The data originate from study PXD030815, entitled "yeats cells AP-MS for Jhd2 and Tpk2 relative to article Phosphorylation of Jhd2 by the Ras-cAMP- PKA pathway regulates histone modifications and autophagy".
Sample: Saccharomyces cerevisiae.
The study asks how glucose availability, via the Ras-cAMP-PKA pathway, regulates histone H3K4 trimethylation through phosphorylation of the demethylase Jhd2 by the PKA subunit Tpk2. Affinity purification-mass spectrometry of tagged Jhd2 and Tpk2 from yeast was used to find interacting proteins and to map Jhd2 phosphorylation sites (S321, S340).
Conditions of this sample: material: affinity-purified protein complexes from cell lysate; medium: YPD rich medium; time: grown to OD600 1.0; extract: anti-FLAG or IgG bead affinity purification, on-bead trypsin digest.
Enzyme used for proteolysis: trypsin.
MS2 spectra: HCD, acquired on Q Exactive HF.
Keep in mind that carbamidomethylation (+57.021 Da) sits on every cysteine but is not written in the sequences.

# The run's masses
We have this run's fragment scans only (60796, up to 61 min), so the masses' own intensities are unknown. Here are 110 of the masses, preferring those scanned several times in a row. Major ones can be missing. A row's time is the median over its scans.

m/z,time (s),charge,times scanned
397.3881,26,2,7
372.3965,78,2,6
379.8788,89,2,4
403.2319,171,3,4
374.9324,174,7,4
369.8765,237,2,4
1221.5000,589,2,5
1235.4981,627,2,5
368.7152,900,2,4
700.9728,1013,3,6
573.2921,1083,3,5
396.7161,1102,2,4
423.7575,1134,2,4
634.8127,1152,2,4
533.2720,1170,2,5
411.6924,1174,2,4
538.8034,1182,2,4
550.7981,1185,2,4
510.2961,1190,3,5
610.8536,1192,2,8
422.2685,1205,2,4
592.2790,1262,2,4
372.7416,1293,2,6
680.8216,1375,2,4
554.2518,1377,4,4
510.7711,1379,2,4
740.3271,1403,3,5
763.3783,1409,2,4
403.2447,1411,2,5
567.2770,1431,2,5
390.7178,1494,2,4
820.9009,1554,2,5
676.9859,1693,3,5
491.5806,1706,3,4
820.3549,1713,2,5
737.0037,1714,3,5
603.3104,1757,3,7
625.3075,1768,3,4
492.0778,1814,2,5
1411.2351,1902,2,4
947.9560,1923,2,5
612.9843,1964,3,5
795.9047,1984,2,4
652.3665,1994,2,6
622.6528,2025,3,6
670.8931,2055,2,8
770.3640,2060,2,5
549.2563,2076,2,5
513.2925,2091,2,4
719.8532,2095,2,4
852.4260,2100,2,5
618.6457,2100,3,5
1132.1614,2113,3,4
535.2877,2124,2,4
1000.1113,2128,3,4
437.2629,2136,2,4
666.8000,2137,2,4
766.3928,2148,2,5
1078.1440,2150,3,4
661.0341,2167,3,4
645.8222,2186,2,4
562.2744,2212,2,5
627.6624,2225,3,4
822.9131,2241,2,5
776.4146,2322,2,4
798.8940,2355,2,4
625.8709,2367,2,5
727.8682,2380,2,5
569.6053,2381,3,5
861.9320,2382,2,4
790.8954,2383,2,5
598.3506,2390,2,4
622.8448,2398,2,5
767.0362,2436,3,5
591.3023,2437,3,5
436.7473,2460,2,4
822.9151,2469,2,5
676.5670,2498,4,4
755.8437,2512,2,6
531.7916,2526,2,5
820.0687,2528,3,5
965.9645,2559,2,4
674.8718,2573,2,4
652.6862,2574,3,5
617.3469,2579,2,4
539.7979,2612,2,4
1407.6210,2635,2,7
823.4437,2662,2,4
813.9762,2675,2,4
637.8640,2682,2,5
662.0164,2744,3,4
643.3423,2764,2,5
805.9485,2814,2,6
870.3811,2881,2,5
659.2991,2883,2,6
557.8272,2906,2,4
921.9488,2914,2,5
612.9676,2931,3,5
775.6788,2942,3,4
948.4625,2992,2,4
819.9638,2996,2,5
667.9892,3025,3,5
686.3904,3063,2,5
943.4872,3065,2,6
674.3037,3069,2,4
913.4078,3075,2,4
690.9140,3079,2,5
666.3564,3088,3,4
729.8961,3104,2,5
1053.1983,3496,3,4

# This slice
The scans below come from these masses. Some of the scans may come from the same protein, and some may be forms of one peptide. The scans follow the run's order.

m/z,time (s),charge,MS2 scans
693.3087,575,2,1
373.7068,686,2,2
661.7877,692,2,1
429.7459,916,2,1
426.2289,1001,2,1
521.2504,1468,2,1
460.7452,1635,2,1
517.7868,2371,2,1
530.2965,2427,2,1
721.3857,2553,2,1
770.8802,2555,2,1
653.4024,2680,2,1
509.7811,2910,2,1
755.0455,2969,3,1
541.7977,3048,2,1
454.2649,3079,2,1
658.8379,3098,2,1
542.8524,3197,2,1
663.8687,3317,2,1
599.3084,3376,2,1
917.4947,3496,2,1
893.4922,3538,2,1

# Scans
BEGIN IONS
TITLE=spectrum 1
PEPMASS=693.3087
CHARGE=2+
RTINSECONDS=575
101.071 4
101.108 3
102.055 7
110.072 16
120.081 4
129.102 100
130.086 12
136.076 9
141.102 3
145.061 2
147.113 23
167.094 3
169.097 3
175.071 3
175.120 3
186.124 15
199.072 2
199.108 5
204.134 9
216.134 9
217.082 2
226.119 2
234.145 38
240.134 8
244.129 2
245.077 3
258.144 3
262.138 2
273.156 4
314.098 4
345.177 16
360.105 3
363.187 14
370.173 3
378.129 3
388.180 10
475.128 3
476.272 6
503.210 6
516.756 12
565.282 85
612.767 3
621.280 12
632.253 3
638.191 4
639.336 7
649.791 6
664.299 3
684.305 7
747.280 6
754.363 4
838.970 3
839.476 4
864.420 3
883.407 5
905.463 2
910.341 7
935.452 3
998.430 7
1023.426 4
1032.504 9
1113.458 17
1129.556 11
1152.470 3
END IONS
Proposed sequence: SGKDDEDYIESK
ID confidence: 0.99
From: Proteasome activator BLM10 (BLM10, P43583)
Fragment annotation:
  101.108 K immonium
  102.055 E immonium
  129.102 y1-H2O
  130.086 y1-NH3
  136.076 Y immonium
  145.061 b2
  147.113 y1
  186.124 int GK
  199.072 int ES-H2O
  216.134 y2-H2O
  217.082 int ES
  234.145 y2
  244.129 int KD
  245.077 int DE
  273.156 b3
  345.177 y3-H2O
  360.105 int DDE
  363.187 y3
  370.173 b4-H2O
  388.180 b4
  475.128 int DDED
  476.272 y4
  503.210 b5
  612.767 y10-NH3 2+
  621.280 y10 2+
  632.253 b6
  639.336 y5
  649.791 y11 2+
  684.305 precursor-H2O 2+
  747.280 b7
  754.363 y6
  883.407 y7
  910.341 b8
  998.430 y8
  1023.426 b9
  1113.458 y9
  1152.470 b10

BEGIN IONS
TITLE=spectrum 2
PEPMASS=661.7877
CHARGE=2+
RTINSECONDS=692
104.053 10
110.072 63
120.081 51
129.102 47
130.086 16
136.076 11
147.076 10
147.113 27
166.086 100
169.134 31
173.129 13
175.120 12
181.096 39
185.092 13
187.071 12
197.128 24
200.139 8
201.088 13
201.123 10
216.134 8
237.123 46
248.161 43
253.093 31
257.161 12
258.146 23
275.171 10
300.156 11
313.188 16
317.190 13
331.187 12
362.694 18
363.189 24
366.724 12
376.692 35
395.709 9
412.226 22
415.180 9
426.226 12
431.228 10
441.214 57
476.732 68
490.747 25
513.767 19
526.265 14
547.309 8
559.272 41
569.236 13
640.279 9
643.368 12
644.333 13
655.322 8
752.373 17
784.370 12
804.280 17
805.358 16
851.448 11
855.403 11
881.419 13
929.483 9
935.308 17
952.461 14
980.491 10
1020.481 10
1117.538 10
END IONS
Proposed sequence: HDSEYGDMIQK
ID confidence: 0.99
From: Proteasome activator BLM10 (BLM10, P43583)
Fragment annotation:
  104.053 M immonium
  110.072 H immonium
  129.102 y1-H2O
  130.086 y1-NH3
  136.076 Y immonium
  147.113 y1
  253.093 b2
  257.161 y2-H2O
  258.146 y2-NH3
  275.171 y2
  804.280 b7

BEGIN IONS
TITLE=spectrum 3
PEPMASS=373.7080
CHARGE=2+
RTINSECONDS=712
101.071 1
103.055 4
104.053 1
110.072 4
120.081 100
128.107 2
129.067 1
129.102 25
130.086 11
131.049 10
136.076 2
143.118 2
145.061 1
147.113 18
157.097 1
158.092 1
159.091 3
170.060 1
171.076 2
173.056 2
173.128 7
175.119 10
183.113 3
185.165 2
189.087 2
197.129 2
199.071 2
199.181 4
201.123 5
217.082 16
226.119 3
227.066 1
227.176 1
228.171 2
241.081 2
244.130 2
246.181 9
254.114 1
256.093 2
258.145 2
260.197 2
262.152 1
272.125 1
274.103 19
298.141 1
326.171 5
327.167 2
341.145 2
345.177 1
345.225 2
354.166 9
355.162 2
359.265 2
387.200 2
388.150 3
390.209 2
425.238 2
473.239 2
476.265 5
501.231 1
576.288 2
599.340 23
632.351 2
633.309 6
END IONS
Proposed sequence: SEIGNVK
ID confidence: 0.40
Competing matches: ESGGGLVK (prob. 0.20); NGVTEVK (prob. 0.05)
Fragment annotation (top candidate):
  129.102 y1-H2O
  130.086 y1-NH3
  147.113 y1
  189.087 a2
  199.071 b2-H2O
  217.082 b2
  228.171 y2-H2O
  246.181 y2
  473.239 a5
  501.231 b5

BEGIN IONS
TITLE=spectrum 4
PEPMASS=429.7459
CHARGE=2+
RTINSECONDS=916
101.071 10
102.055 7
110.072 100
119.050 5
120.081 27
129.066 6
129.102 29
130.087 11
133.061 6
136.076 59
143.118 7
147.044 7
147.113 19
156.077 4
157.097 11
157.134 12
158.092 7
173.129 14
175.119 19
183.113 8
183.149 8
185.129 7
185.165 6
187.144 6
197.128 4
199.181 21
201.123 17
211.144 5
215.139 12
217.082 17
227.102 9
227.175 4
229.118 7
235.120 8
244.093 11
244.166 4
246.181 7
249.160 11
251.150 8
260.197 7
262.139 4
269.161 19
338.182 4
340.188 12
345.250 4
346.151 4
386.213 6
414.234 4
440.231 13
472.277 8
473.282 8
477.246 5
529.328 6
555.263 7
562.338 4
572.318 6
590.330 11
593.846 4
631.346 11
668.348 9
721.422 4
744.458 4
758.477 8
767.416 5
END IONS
Proposed sequence: HPEIIHL
ID confidence: 0.50
From: Proteasome activator BLM10 (BLM10, P43583), if the peptide is right
Fragment annotation:
  102.055 E immonium
  110.072 H immonium
  235.120 b2
  251.150 y2-H2O
  269.161 y2
  340.188 int PEI
  346.151 b3-H2O
  477.246 b4
  562.338 a5
  572.318 b5-H2O
  590.330 b5
  721.422 y6

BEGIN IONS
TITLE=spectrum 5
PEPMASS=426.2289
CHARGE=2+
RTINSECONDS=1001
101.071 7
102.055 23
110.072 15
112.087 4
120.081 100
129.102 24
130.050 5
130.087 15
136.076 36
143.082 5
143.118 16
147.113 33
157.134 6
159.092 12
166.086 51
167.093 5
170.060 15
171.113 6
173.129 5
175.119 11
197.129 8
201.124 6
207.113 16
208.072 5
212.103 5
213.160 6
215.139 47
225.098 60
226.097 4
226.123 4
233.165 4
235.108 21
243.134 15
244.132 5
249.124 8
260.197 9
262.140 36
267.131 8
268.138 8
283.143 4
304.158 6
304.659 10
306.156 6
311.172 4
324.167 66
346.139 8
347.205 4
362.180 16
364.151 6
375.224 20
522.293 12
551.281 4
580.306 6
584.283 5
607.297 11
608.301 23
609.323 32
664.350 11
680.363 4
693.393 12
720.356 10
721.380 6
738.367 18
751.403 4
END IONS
Proposed sequence: LESFLDK
ID confidence: 0.95
From: DNA-directed RNA polymerase I subunit RPA190 (RPA190, P10964) (or a close relative)
Fragment annotation:
  102.055 E immonium
  120.081 F immonium
  129.102 y1-H2O
  130.087 y1-NH3
  147.113 y1
  215.139 a2
  243.134 b2
  244.132 y2-H2O
  262.140 y2
  346.139 int ESF-H2O
  364.151 int ESF
  375.224 y3
  522.293 y4
  609.323 y5
  720.356 y6-H2O
  738.367 y6

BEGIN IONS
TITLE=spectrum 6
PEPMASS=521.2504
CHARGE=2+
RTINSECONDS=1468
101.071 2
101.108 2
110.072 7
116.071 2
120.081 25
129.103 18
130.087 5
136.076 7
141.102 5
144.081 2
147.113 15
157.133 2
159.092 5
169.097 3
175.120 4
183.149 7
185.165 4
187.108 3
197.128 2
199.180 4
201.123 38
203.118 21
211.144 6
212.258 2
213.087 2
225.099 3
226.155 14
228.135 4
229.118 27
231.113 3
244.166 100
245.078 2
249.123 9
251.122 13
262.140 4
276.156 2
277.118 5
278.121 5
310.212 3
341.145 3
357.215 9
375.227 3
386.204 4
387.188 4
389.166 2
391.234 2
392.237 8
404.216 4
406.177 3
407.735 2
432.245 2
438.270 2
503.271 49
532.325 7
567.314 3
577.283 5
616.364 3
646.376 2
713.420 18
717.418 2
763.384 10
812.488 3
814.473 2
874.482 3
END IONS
Proposed sequence: FMSVSDLDK
ID confidence: 0.99
From: Proteasome activator BLM10 (BLM10, P43583)
Fragment annotation:
  101.108 K immonium
  120.081 F immonium
  129.103 y1-H2O
  130.087 y1-NH3
  147.113 y1
  251.122 a2
  262.140 y2
  357.215 y3-H2O
  375.227 y3
  577.283 y5
  763.384 y7

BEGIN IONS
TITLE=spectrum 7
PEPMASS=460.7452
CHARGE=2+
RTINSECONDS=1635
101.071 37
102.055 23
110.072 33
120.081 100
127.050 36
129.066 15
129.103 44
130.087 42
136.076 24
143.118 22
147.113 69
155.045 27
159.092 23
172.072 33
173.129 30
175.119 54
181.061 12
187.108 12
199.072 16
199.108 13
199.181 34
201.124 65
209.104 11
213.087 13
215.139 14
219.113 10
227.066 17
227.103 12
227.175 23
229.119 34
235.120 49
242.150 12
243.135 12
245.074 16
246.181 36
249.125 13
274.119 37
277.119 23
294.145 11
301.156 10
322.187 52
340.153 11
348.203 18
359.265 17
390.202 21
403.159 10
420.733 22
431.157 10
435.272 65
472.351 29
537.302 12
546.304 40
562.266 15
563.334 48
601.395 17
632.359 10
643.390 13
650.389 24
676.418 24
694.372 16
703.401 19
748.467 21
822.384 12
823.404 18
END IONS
Proposed sequence: EDLQLFR
ID confidence: 0.98
From: Proteasome activator BLM10 (BLM10, P43583)
Fragment annotation:
  101.071 Q immonium
  102.055 a1
  120.081 F immonium
  175.119 y1
  227.066 b2-H2O
  245.074 b2
  322.187 y2
  340.153 b3-H2O
  435.272 y3
  546.304 y4-NH3
  563.334 y4
  676.418 y5

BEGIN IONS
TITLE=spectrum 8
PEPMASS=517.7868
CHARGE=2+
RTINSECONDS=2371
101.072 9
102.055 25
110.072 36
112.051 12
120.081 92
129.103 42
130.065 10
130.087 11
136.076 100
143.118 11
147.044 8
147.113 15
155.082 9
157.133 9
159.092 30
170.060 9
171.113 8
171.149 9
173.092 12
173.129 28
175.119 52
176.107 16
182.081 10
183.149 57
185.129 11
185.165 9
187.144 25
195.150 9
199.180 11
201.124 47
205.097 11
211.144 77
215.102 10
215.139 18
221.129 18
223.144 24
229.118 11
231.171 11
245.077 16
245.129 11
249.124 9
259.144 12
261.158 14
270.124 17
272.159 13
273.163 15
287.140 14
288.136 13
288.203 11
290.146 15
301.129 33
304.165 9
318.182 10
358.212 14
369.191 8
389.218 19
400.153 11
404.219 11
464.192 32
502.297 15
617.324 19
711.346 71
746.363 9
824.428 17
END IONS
Proposed sequence: PLIPFYER
ID confidence: 0.90
From: Polyamine N-acetyltransferase 1 (PAA1, Q12447)
Fragment annotation:
  102.055 E immonium
  120.081 F immonium
  136.076 Y immonium
  175.119 y1
  183.149 a2
  211.144 b2
  304.165 y2
  358.212 int IPF
  711.346 y5
  824.428 y6

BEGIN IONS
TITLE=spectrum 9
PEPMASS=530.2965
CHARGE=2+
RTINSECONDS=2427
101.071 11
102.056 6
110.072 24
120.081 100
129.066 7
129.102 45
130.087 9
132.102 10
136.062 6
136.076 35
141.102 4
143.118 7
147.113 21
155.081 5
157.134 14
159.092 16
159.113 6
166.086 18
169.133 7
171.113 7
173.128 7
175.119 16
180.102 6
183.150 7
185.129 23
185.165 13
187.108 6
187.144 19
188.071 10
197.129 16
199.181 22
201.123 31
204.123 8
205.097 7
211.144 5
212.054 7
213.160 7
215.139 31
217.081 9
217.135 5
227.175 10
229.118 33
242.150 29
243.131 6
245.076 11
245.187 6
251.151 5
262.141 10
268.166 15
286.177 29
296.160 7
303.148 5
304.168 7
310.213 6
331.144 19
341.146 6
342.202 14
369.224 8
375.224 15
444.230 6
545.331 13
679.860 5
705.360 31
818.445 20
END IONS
Proposed sequence: GALLCGILDK
ID confidence: 0.99
From: DNA-directed RNA polymerase I subunit RPA190 (RPA190, P10964)
Fragment annotation:
  101.071 a2
  129.066 b2
  129.102 y1-H2O
  130.087 y1-NH3
  147.113 y1
  242.150 b3
  262.141 y2
  375.224 y3
  545.331 y5
  705.360 y6
  818.445 y7

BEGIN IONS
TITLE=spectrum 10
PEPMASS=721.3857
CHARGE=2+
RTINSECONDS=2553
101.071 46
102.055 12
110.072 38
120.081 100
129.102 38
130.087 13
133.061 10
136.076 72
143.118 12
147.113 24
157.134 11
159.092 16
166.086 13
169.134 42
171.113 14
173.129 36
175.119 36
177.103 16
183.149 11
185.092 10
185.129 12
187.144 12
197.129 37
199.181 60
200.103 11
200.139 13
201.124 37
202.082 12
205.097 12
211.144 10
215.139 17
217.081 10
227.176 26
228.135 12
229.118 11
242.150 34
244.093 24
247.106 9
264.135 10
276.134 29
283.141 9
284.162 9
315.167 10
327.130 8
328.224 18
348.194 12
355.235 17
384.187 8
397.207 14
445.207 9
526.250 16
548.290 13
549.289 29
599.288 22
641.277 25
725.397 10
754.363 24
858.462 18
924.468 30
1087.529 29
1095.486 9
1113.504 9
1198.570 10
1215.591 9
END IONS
Proposed sequence: LLQYGLIDESYK
ID confidence: 0.99
From: DNA-directed RNA polymerase I subunit RPA190 (RPA190, P10964)
Fragment annotation:
  101.071 Q immonium
  102.055 E immonium
  129.102 y1-H2O
  130.087 y1-NH3
  136.076 Y immonium
  147.113 y1
  199.181 a2
  227.176 b2
  355.235 b3
  397.207 y3
  526.250 y4
  599.288 y10-H2O 2+
  641.277 y5
  754.363 y6
  924.468 y8
  1087.529 y9
  1198.570 y10-NH3
  1215.591 y10

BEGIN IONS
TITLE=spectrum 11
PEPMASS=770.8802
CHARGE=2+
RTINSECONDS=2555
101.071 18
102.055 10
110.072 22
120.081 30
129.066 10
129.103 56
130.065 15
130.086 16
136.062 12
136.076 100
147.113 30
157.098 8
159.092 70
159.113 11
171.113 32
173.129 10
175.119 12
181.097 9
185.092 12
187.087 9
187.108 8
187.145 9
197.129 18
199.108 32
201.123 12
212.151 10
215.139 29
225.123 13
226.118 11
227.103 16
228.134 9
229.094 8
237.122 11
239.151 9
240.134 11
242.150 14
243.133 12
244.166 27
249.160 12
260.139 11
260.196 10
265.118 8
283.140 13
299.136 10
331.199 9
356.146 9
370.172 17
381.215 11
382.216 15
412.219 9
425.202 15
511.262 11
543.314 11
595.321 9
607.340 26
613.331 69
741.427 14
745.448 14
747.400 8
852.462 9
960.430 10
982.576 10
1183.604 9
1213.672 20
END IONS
Proposed sequence: ELDPSNAYLIYDK
ID confidence: 0.65
From: Proteasome activator BLM10 (BLM10, P43583), if the peptide is right
Fragment annotation:
  102.055 a1
  129.103 y1-H2O
  130.086 y1-NH3
  136.076 Y immonium
  147.113 y1
  215.139 a2
  225.123 b2-H2O
  243.133 b2
  299.136 int PSN
  370.172 int PSNA
  425.202 y3
  1183.604 y10

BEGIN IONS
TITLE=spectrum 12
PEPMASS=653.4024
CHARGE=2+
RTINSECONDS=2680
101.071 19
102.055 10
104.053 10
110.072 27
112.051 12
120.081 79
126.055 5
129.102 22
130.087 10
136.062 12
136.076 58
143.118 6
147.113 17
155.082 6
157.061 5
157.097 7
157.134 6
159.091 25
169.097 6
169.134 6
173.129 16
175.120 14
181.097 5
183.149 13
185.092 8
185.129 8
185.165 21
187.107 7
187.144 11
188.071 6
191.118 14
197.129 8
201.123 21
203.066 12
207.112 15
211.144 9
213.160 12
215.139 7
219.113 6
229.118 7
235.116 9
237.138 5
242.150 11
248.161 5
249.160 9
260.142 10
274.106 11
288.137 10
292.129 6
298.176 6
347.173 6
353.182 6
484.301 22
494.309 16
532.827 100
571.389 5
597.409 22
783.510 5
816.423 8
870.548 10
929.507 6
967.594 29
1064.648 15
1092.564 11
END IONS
Proposed sequence: GALPPSSVPVILR
ID confidence: 0.90
From: Translation initiation factor eIF2B subunit delta (GCD2, P12754)
Fragment annotation:
  101.071 a2
  175.120 y1
  242.150 b3
  484.301 y9 2+
  532.827 y10 2+
  597.409 y5
  783.510 y7
  870.548 y8
  967.594 y9
  1064.648 y10

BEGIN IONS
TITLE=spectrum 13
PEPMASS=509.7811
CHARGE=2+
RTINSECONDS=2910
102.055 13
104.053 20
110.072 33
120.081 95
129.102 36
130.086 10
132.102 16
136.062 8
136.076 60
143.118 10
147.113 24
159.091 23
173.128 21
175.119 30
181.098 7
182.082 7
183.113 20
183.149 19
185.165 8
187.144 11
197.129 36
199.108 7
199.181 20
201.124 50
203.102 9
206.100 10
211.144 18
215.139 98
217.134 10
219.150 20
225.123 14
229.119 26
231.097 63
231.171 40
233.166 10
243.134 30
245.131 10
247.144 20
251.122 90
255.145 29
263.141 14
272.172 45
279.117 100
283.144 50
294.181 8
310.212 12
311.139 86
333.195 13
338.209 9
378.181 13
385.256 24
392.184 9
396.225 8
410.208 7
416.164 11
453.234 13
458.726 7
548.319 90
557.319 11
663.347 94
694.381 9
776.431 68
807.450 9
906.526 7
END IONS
Proposed sequence: ELLDYLPR
ID confidence: 0.99
From: Protein ARG5,6, mitochondrial (ARG5,6, Q01217)
Fragment annotation:
  102.055 a1
  136.076 Y immonium
  175.119 y1
  215.139 a2
  225.123 b2-H2O
  243.134 b2
  255.145 y2-NH3
  272.172 y2
  338.209 b3-H2O
  385.256 y3
  392.184 int LDY
  453.234 b4-H2O
  548.319 y4
  663.347 y5
  776.431 y6

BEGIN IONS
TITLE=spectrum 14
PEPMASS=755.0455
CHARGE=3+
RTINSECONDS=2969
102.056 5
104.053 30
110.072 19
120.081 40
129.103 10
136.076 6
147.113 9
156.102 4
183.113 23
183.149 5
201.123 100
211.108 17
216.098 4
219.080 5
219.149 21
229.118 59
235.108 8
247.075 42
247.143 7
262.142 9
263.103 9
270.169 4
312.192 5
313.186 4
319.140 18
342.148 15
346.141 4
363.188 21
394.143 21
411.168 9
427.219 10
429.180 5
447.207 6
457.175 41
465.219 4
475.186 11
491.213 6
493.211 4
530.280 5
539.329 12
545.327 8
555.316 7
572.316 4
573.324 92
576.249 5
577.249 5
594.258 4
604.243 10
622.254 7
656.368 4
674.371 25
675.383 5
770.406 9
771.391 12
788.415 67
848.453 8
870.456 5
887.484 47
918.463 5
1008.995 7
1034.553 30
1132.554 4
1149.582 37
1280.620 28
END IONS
Proposed sequence: unassigned

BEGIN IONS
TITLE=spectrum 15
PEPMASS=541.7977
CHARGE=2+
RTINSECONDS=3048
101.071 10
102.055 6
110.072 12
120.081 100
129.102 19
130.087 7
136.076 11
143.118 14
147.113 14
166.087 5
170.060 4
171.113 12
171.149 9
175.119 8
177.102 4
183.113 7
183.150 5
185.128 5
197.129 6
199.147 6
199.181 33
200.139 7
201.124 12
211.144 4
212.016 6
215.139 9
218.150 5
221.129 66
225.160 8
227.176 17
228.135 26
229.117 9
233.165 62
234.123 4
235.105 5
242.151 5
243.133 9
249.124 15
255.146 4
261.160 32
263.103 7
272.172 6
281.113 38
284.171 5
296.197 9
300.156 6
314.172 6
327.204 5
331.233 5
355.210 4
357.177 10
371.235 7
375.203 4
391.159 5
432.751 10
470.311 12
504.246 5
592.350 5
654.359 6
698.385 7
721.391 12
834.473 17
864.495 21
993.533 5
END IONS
Proposed sequence: TFIENFLAK
ID confidence: 0.90
From: Proteasome activator BLM10 (BLM10, P43583)
Fragment annotation:
  102.055 E immonium
  120.081 F immonium
  129.102 y1-H2O
  130.087 y1-NH3
  147.113 y1
  200.139 y2-H2O
  201.124 y2-NH3
  218.150 y2
  221.129 a2
  249.124 b2
  331.233 y3
  357.177 int IEN
  375.203 int NFL
  391.159 int ENF
  504.246 int FIEN
  592.350 y5
  721.391 y6
  834.473 y7

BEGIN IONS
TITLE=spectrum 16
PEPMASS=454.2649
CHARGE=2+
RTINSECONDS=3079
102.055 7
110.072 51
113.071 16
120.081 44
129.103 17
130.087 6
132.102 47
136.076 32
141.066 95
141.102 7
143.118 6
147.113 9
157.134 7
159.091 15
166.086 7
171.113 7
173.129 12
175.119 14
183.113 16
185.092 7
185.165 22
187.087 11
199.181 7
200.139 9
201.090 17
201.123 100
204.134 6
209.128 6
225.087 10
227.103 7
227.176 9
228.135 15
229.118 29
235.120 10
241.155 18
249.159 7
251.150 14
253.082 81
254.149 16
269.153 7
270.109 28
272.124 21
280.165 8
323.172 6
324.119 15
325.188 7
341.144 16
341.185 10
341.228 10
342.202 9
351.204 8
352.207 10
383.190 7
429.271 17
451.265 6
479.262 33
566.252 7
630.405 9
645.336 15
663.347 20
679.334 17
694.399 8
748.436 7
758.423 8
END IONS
Proposed sequence: DLIHPSIL
ID confidence: 0.98
From: Translation initiation factor eIF2B subunit delta (GCD2, P12754)
Fragment annotation:
  110.072 H immonium
  132.102 y1
  201.123 a2
  227.176 y2-H2O
  229.118 b2
  323.172 b6-H2O 2+
  342.202 b3
  429.271 y4
  451.265 a4
  479.262 b4
  645.336 b6-H2O
  663.347 b6
  758.423 b7-H2O

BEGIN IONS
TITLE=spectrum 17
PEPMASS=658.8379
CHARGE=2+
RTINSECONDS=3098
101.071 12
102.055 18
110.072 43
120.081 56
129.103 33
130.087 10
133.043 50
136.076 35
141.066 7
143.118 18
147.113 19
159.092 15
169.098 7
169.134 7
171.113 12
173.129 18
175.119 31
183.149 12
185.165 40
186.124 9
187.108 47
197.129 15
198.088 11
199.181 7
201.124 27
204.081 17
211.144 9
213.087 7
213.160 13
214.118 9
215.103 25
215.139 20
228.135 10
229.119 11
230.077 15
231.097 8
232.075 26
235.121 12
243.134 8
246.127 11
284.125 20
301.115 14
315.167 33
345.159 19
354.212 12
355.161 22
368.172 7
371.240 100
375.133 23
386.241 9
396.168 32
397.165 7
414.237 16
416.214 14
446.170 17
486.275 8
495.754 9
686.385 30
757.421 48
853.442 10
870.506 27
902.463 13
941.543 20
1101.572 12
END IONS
Proposed sequence: DVCALASLDPVR as its M+1 isotope
ID confidence: 0.99
From: Proteasome activator BLM10 (BLM10, P43583)
Fragment annotation:
  133.043 C(cam) immonium
  175.119 y1
  187.108 a2
  215.103 b2
  345.159 int CAL
  354.212 y3-NH3
  371.240 y3
  375.133 b3
  446.170 b4
  686.385 y6
  757.421 y7
  870.506 y8
  941.543 y9
  1101.572 y10

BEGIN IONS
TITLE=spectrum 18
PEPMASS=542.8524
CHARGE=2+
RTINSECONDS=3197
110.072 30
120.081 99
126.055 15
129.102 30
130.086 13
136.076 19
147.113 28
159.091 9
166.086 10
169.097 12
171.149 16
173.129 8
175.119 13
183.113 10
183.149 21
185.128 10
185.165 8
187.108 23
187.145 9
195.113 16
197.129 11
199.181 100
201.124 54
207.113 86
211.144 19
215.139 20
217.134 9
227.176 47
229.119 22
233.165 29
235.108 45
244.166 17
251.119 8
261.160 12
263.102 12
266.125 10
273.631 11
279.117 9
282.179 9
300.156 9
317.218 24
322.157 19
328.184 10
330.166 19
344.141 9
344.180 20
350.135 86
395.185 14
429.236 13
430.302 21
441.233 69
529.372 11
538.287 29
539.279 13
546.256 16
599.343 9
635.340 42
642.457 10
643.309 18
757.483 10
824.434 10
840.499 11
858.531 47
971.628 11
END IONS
Proposed sequence: ILTDIVIGIK
ID confidence: 0.99
From: Proteasome activator BLM10 (BLM10, P43583)
Fragment annotation:
  129.102 y1-H2O
  130.086 y1-NH3
  147.113 y1
  199.181 a2
  227.176 b2
  317.218 y3
  330.166 int LTD
  429.236 int TDIV
  430.302 y4
  529.372 y5
  642.457 y6
  757.483 y7
  858.531 y8

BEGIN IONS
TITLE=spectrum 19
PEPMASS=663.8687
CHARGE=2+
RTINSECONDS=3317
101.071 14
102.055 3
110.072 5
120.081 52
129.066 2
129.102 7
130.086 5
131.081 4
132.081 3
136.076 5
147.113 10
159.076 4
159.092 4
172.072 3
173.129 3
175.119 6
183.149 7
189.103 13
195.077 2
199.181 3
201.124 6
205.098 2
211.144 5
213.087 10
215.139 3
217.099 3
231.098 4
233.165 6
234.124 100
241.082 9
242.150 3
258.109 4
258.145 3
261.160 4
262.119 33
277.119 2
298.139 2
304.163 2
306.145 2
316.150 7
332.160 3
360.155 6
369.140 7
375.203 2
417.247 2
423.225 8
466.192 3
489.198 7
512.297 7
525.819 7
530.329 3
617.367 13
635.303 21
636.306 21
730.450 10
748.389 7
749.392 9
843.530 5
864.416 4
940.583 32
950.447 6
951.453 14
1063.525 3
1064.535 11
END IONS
Proposed sequence: EEQPLLSLIER
ID confidence: 0.99
From: Proteasome activator BLM10 (BLM10, P43583)
Fragment annotation:
  101.071 Q immonium
  102.055 a1
  175.119 y1
  231.098 a2
  241.082 b2-H2O
  304.163 y2
  369.140 b3-H2O
  417.247 y3
  466.192 b4-H2O
  525.819 y9-H2O 2+
  530.329 y4
  617.367 y5
  730.450 y6
  843.530 y7
  940.583 y8

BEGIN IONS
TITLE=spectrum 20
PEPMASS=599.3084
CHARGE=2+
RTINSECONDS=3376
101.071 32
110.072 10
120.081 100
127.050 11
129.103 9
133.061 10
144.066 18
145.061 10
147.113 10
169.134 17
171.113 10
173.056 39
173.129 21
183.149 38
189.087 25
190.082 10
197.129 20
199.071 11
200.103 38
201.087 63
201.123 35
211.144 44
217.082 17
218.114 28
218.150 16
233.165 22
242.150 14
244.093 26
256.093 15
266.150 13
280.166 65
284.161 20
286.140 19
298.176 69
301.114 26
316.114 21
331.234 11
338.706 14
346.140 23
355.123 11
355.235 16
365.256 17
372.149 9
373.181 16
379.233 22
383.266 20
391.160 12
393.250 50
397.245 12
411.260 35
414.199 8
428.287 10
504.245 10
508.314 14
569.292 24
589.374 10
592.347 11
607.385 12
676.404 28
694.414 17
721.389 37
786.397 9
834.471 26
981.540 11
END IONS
Compared with scan 15, this peptide measures about 115.02 Da heavier. Recurring here: scan 15's y1, y2, y3, y5, y6 and y7.
Proposed sequence: DTFIENFLAK
ID confidence: 0.99
From: Proteasome activator BLM10 (BLM10, P43583)
Fragment annotation:
  120.081 F immonium
  129.103 y1-H2O
  147.113 y1
  189.087 a2
  199.071 b2-H2O
  201.123 y2-NH3
  217.082 b2
  218.150 y2
  331.234 y3
  346.140 b3-H2O
  391.160 int ENF
  504.245 int FIEN
  592.347 y5
  721.389 y6
  834.471 y7
  981.540 y8

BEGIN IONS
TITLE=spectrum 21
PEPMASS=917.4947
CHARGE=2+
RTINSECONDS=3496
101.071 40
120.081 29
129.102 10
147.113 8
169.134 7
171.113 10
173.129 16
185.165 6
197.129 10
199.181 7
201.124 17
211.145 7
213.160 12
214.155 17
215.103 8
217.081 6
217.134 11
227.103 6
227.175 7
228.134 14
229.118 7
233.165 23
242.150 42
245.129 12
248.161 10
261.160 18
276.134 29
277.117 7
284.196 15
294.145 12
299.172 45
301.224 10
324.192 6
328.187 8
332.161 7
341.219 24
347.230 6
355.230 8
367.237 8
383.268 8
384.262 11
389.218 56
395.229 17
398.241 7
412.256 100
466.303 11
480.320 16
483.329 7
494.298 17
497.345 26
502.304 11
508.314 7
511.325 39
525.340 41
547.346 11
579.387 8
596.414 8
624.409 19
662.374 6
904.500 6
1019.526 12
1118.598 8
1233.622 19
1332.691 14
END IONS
Proposed sequence: IFQLVDVDLEDSLVTK
ID confidence: 0.99
From: Proteasome activator BLM10 (BLM10, P43583)
Fragment annotation:
  101.071 Q immonium
  120.081 F immonium
  129.102 y1-H2O
  147.113 y1
  233.165 a2
  248.161 y2
  261.160 b2
  328.187 int LVD
  341.219 int QLV
  347.230 y3
  389.218 b3
  502.304 b4
  547.346 y5
  662.374 y6
  904.500 y8
  1019.526 y9
  1118.598 y10
  1233.622 y11
  1332.691 y12

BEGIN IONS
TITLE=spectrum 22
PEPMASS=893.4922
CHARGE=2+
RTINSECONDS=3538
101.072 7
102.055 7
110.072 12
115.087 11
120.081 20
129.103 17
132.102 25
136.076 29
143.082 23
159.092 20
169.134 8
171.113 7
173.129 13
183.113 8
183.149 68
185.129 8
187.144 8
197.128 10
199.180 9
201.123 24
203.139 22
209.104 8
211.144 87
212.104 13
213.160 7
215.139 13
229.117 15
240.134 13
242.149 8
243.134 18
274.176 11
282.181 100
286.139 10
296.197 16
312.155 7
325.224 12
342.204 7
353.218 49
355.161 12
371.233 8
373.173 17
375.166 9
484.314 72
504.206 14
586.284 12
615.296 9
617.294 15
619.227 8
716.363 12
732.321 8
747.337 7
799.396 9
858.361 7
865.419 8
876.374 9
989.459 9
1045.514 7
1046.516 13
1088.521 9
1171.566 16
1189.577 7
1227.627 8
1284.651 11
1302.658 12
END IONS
Proposed sequence: EKDPNYELVTIPLAAL
ID confidence: 0.90
From: Proteasome activator BLM10 (BLM10, P43583)
Fragment annotation:
  102.055 a1
  132.102 y1
  136.076 Y immonium
  185.129 y2-H2O
  203.139 y2
  240.134 b2-H2O
  274.176 y3
  282.181 int PLA
  342.204 int ELV
  353.218 int PLAA
  355.161 b3-H2O
  373.173 b3
  375.166 int PNY
  484.314 y5
  586.284 b10-H2O 2+
  617.294 int PNYEL
  716.363 int PNYELV
  747.337 b6
  858.361 b7-H2O
  876.374 b7
  989.459 b8
  1088.521 b9
  1171.566 b10-H2O
  1189.577 b10
  1284.651 b11-H2O
  1302.658 b11

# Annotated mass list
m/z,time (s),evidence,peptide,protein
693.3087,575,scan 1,SGKDDEDYIESK,BLM10
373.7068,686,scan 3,SEIGNVK (only a guess),-
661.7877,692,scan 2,HDSEYGDMIQK,BLM10
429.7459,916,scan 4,HPEIIHL (uncertain),"BLM10, if the peptide is right"
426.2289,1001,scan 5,LESFLDK,RPA190 (or a close relative)
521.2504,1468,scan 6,FMSVSDLDK,BLM10
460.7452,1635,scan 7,EDLQLFR,BLM10
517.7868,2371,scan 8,PLIPFYER,PAA1
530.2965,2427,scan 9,GALLCGILDK,RPA190
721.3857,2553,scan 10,LLQYGLIDESYK,RPA190
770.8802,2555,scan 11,ELDPSNAYLIYDK (uncertain),"BLM10, if the peptide is right"
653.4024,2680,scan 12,GALPPSSVPVILR,GCD2
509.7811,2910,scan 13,ELLDYLPR,"ARG5,6"
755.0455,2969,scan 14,not assigned,-
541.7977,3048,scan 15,TFIENFLAK,BLM10
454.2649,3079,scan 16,DLIHPSIL,GCD2
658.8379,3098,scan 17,DVCALASLDPVR as its M+1 isotope,BLM10
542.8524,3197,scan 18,ILTDIVIGIK,BLM10
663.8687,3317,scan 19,EEQPLLSLIER,BLM10
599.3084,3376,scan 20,DTFIENFLAK,BLM10
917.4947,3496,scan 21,IFQLVDVDLEDSLVTK,BLM10
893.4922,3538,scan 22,EKDPNYELVTIPLAAL,BLM10

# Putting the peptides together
- Scans 1, 2, 6, 7, 15, 17, 18, 19, 20, 21 and 22: 11 peptides of Proteasome activator BLM10 (BLM10, P43583). These scans cover residues 340-346, 762-777, 813-828, 1004-1014, 1074-1085, 1385-1394, 1687-1695, 1697-1706, 1919-1930 and 2023-2033 of its 2143 residues. Scans 4 and 11 may belong here too.
- Scans 5, 9 and 10: 3 peptides of DNA-directed RNA polymerase I subunit RPA190 (RPA190, P10964). These scans cover residues 124-135, 774-783 and 1144-1150 of its 1664 residues. 1 of the peptides could also come from a close relative.
- Scans 12 and 16: 2 peptides of Translation initiation factor eIF2B subunit delta (GCD2, P12754). These scans cover residues 268-275 and 633-645 of its 651 residues.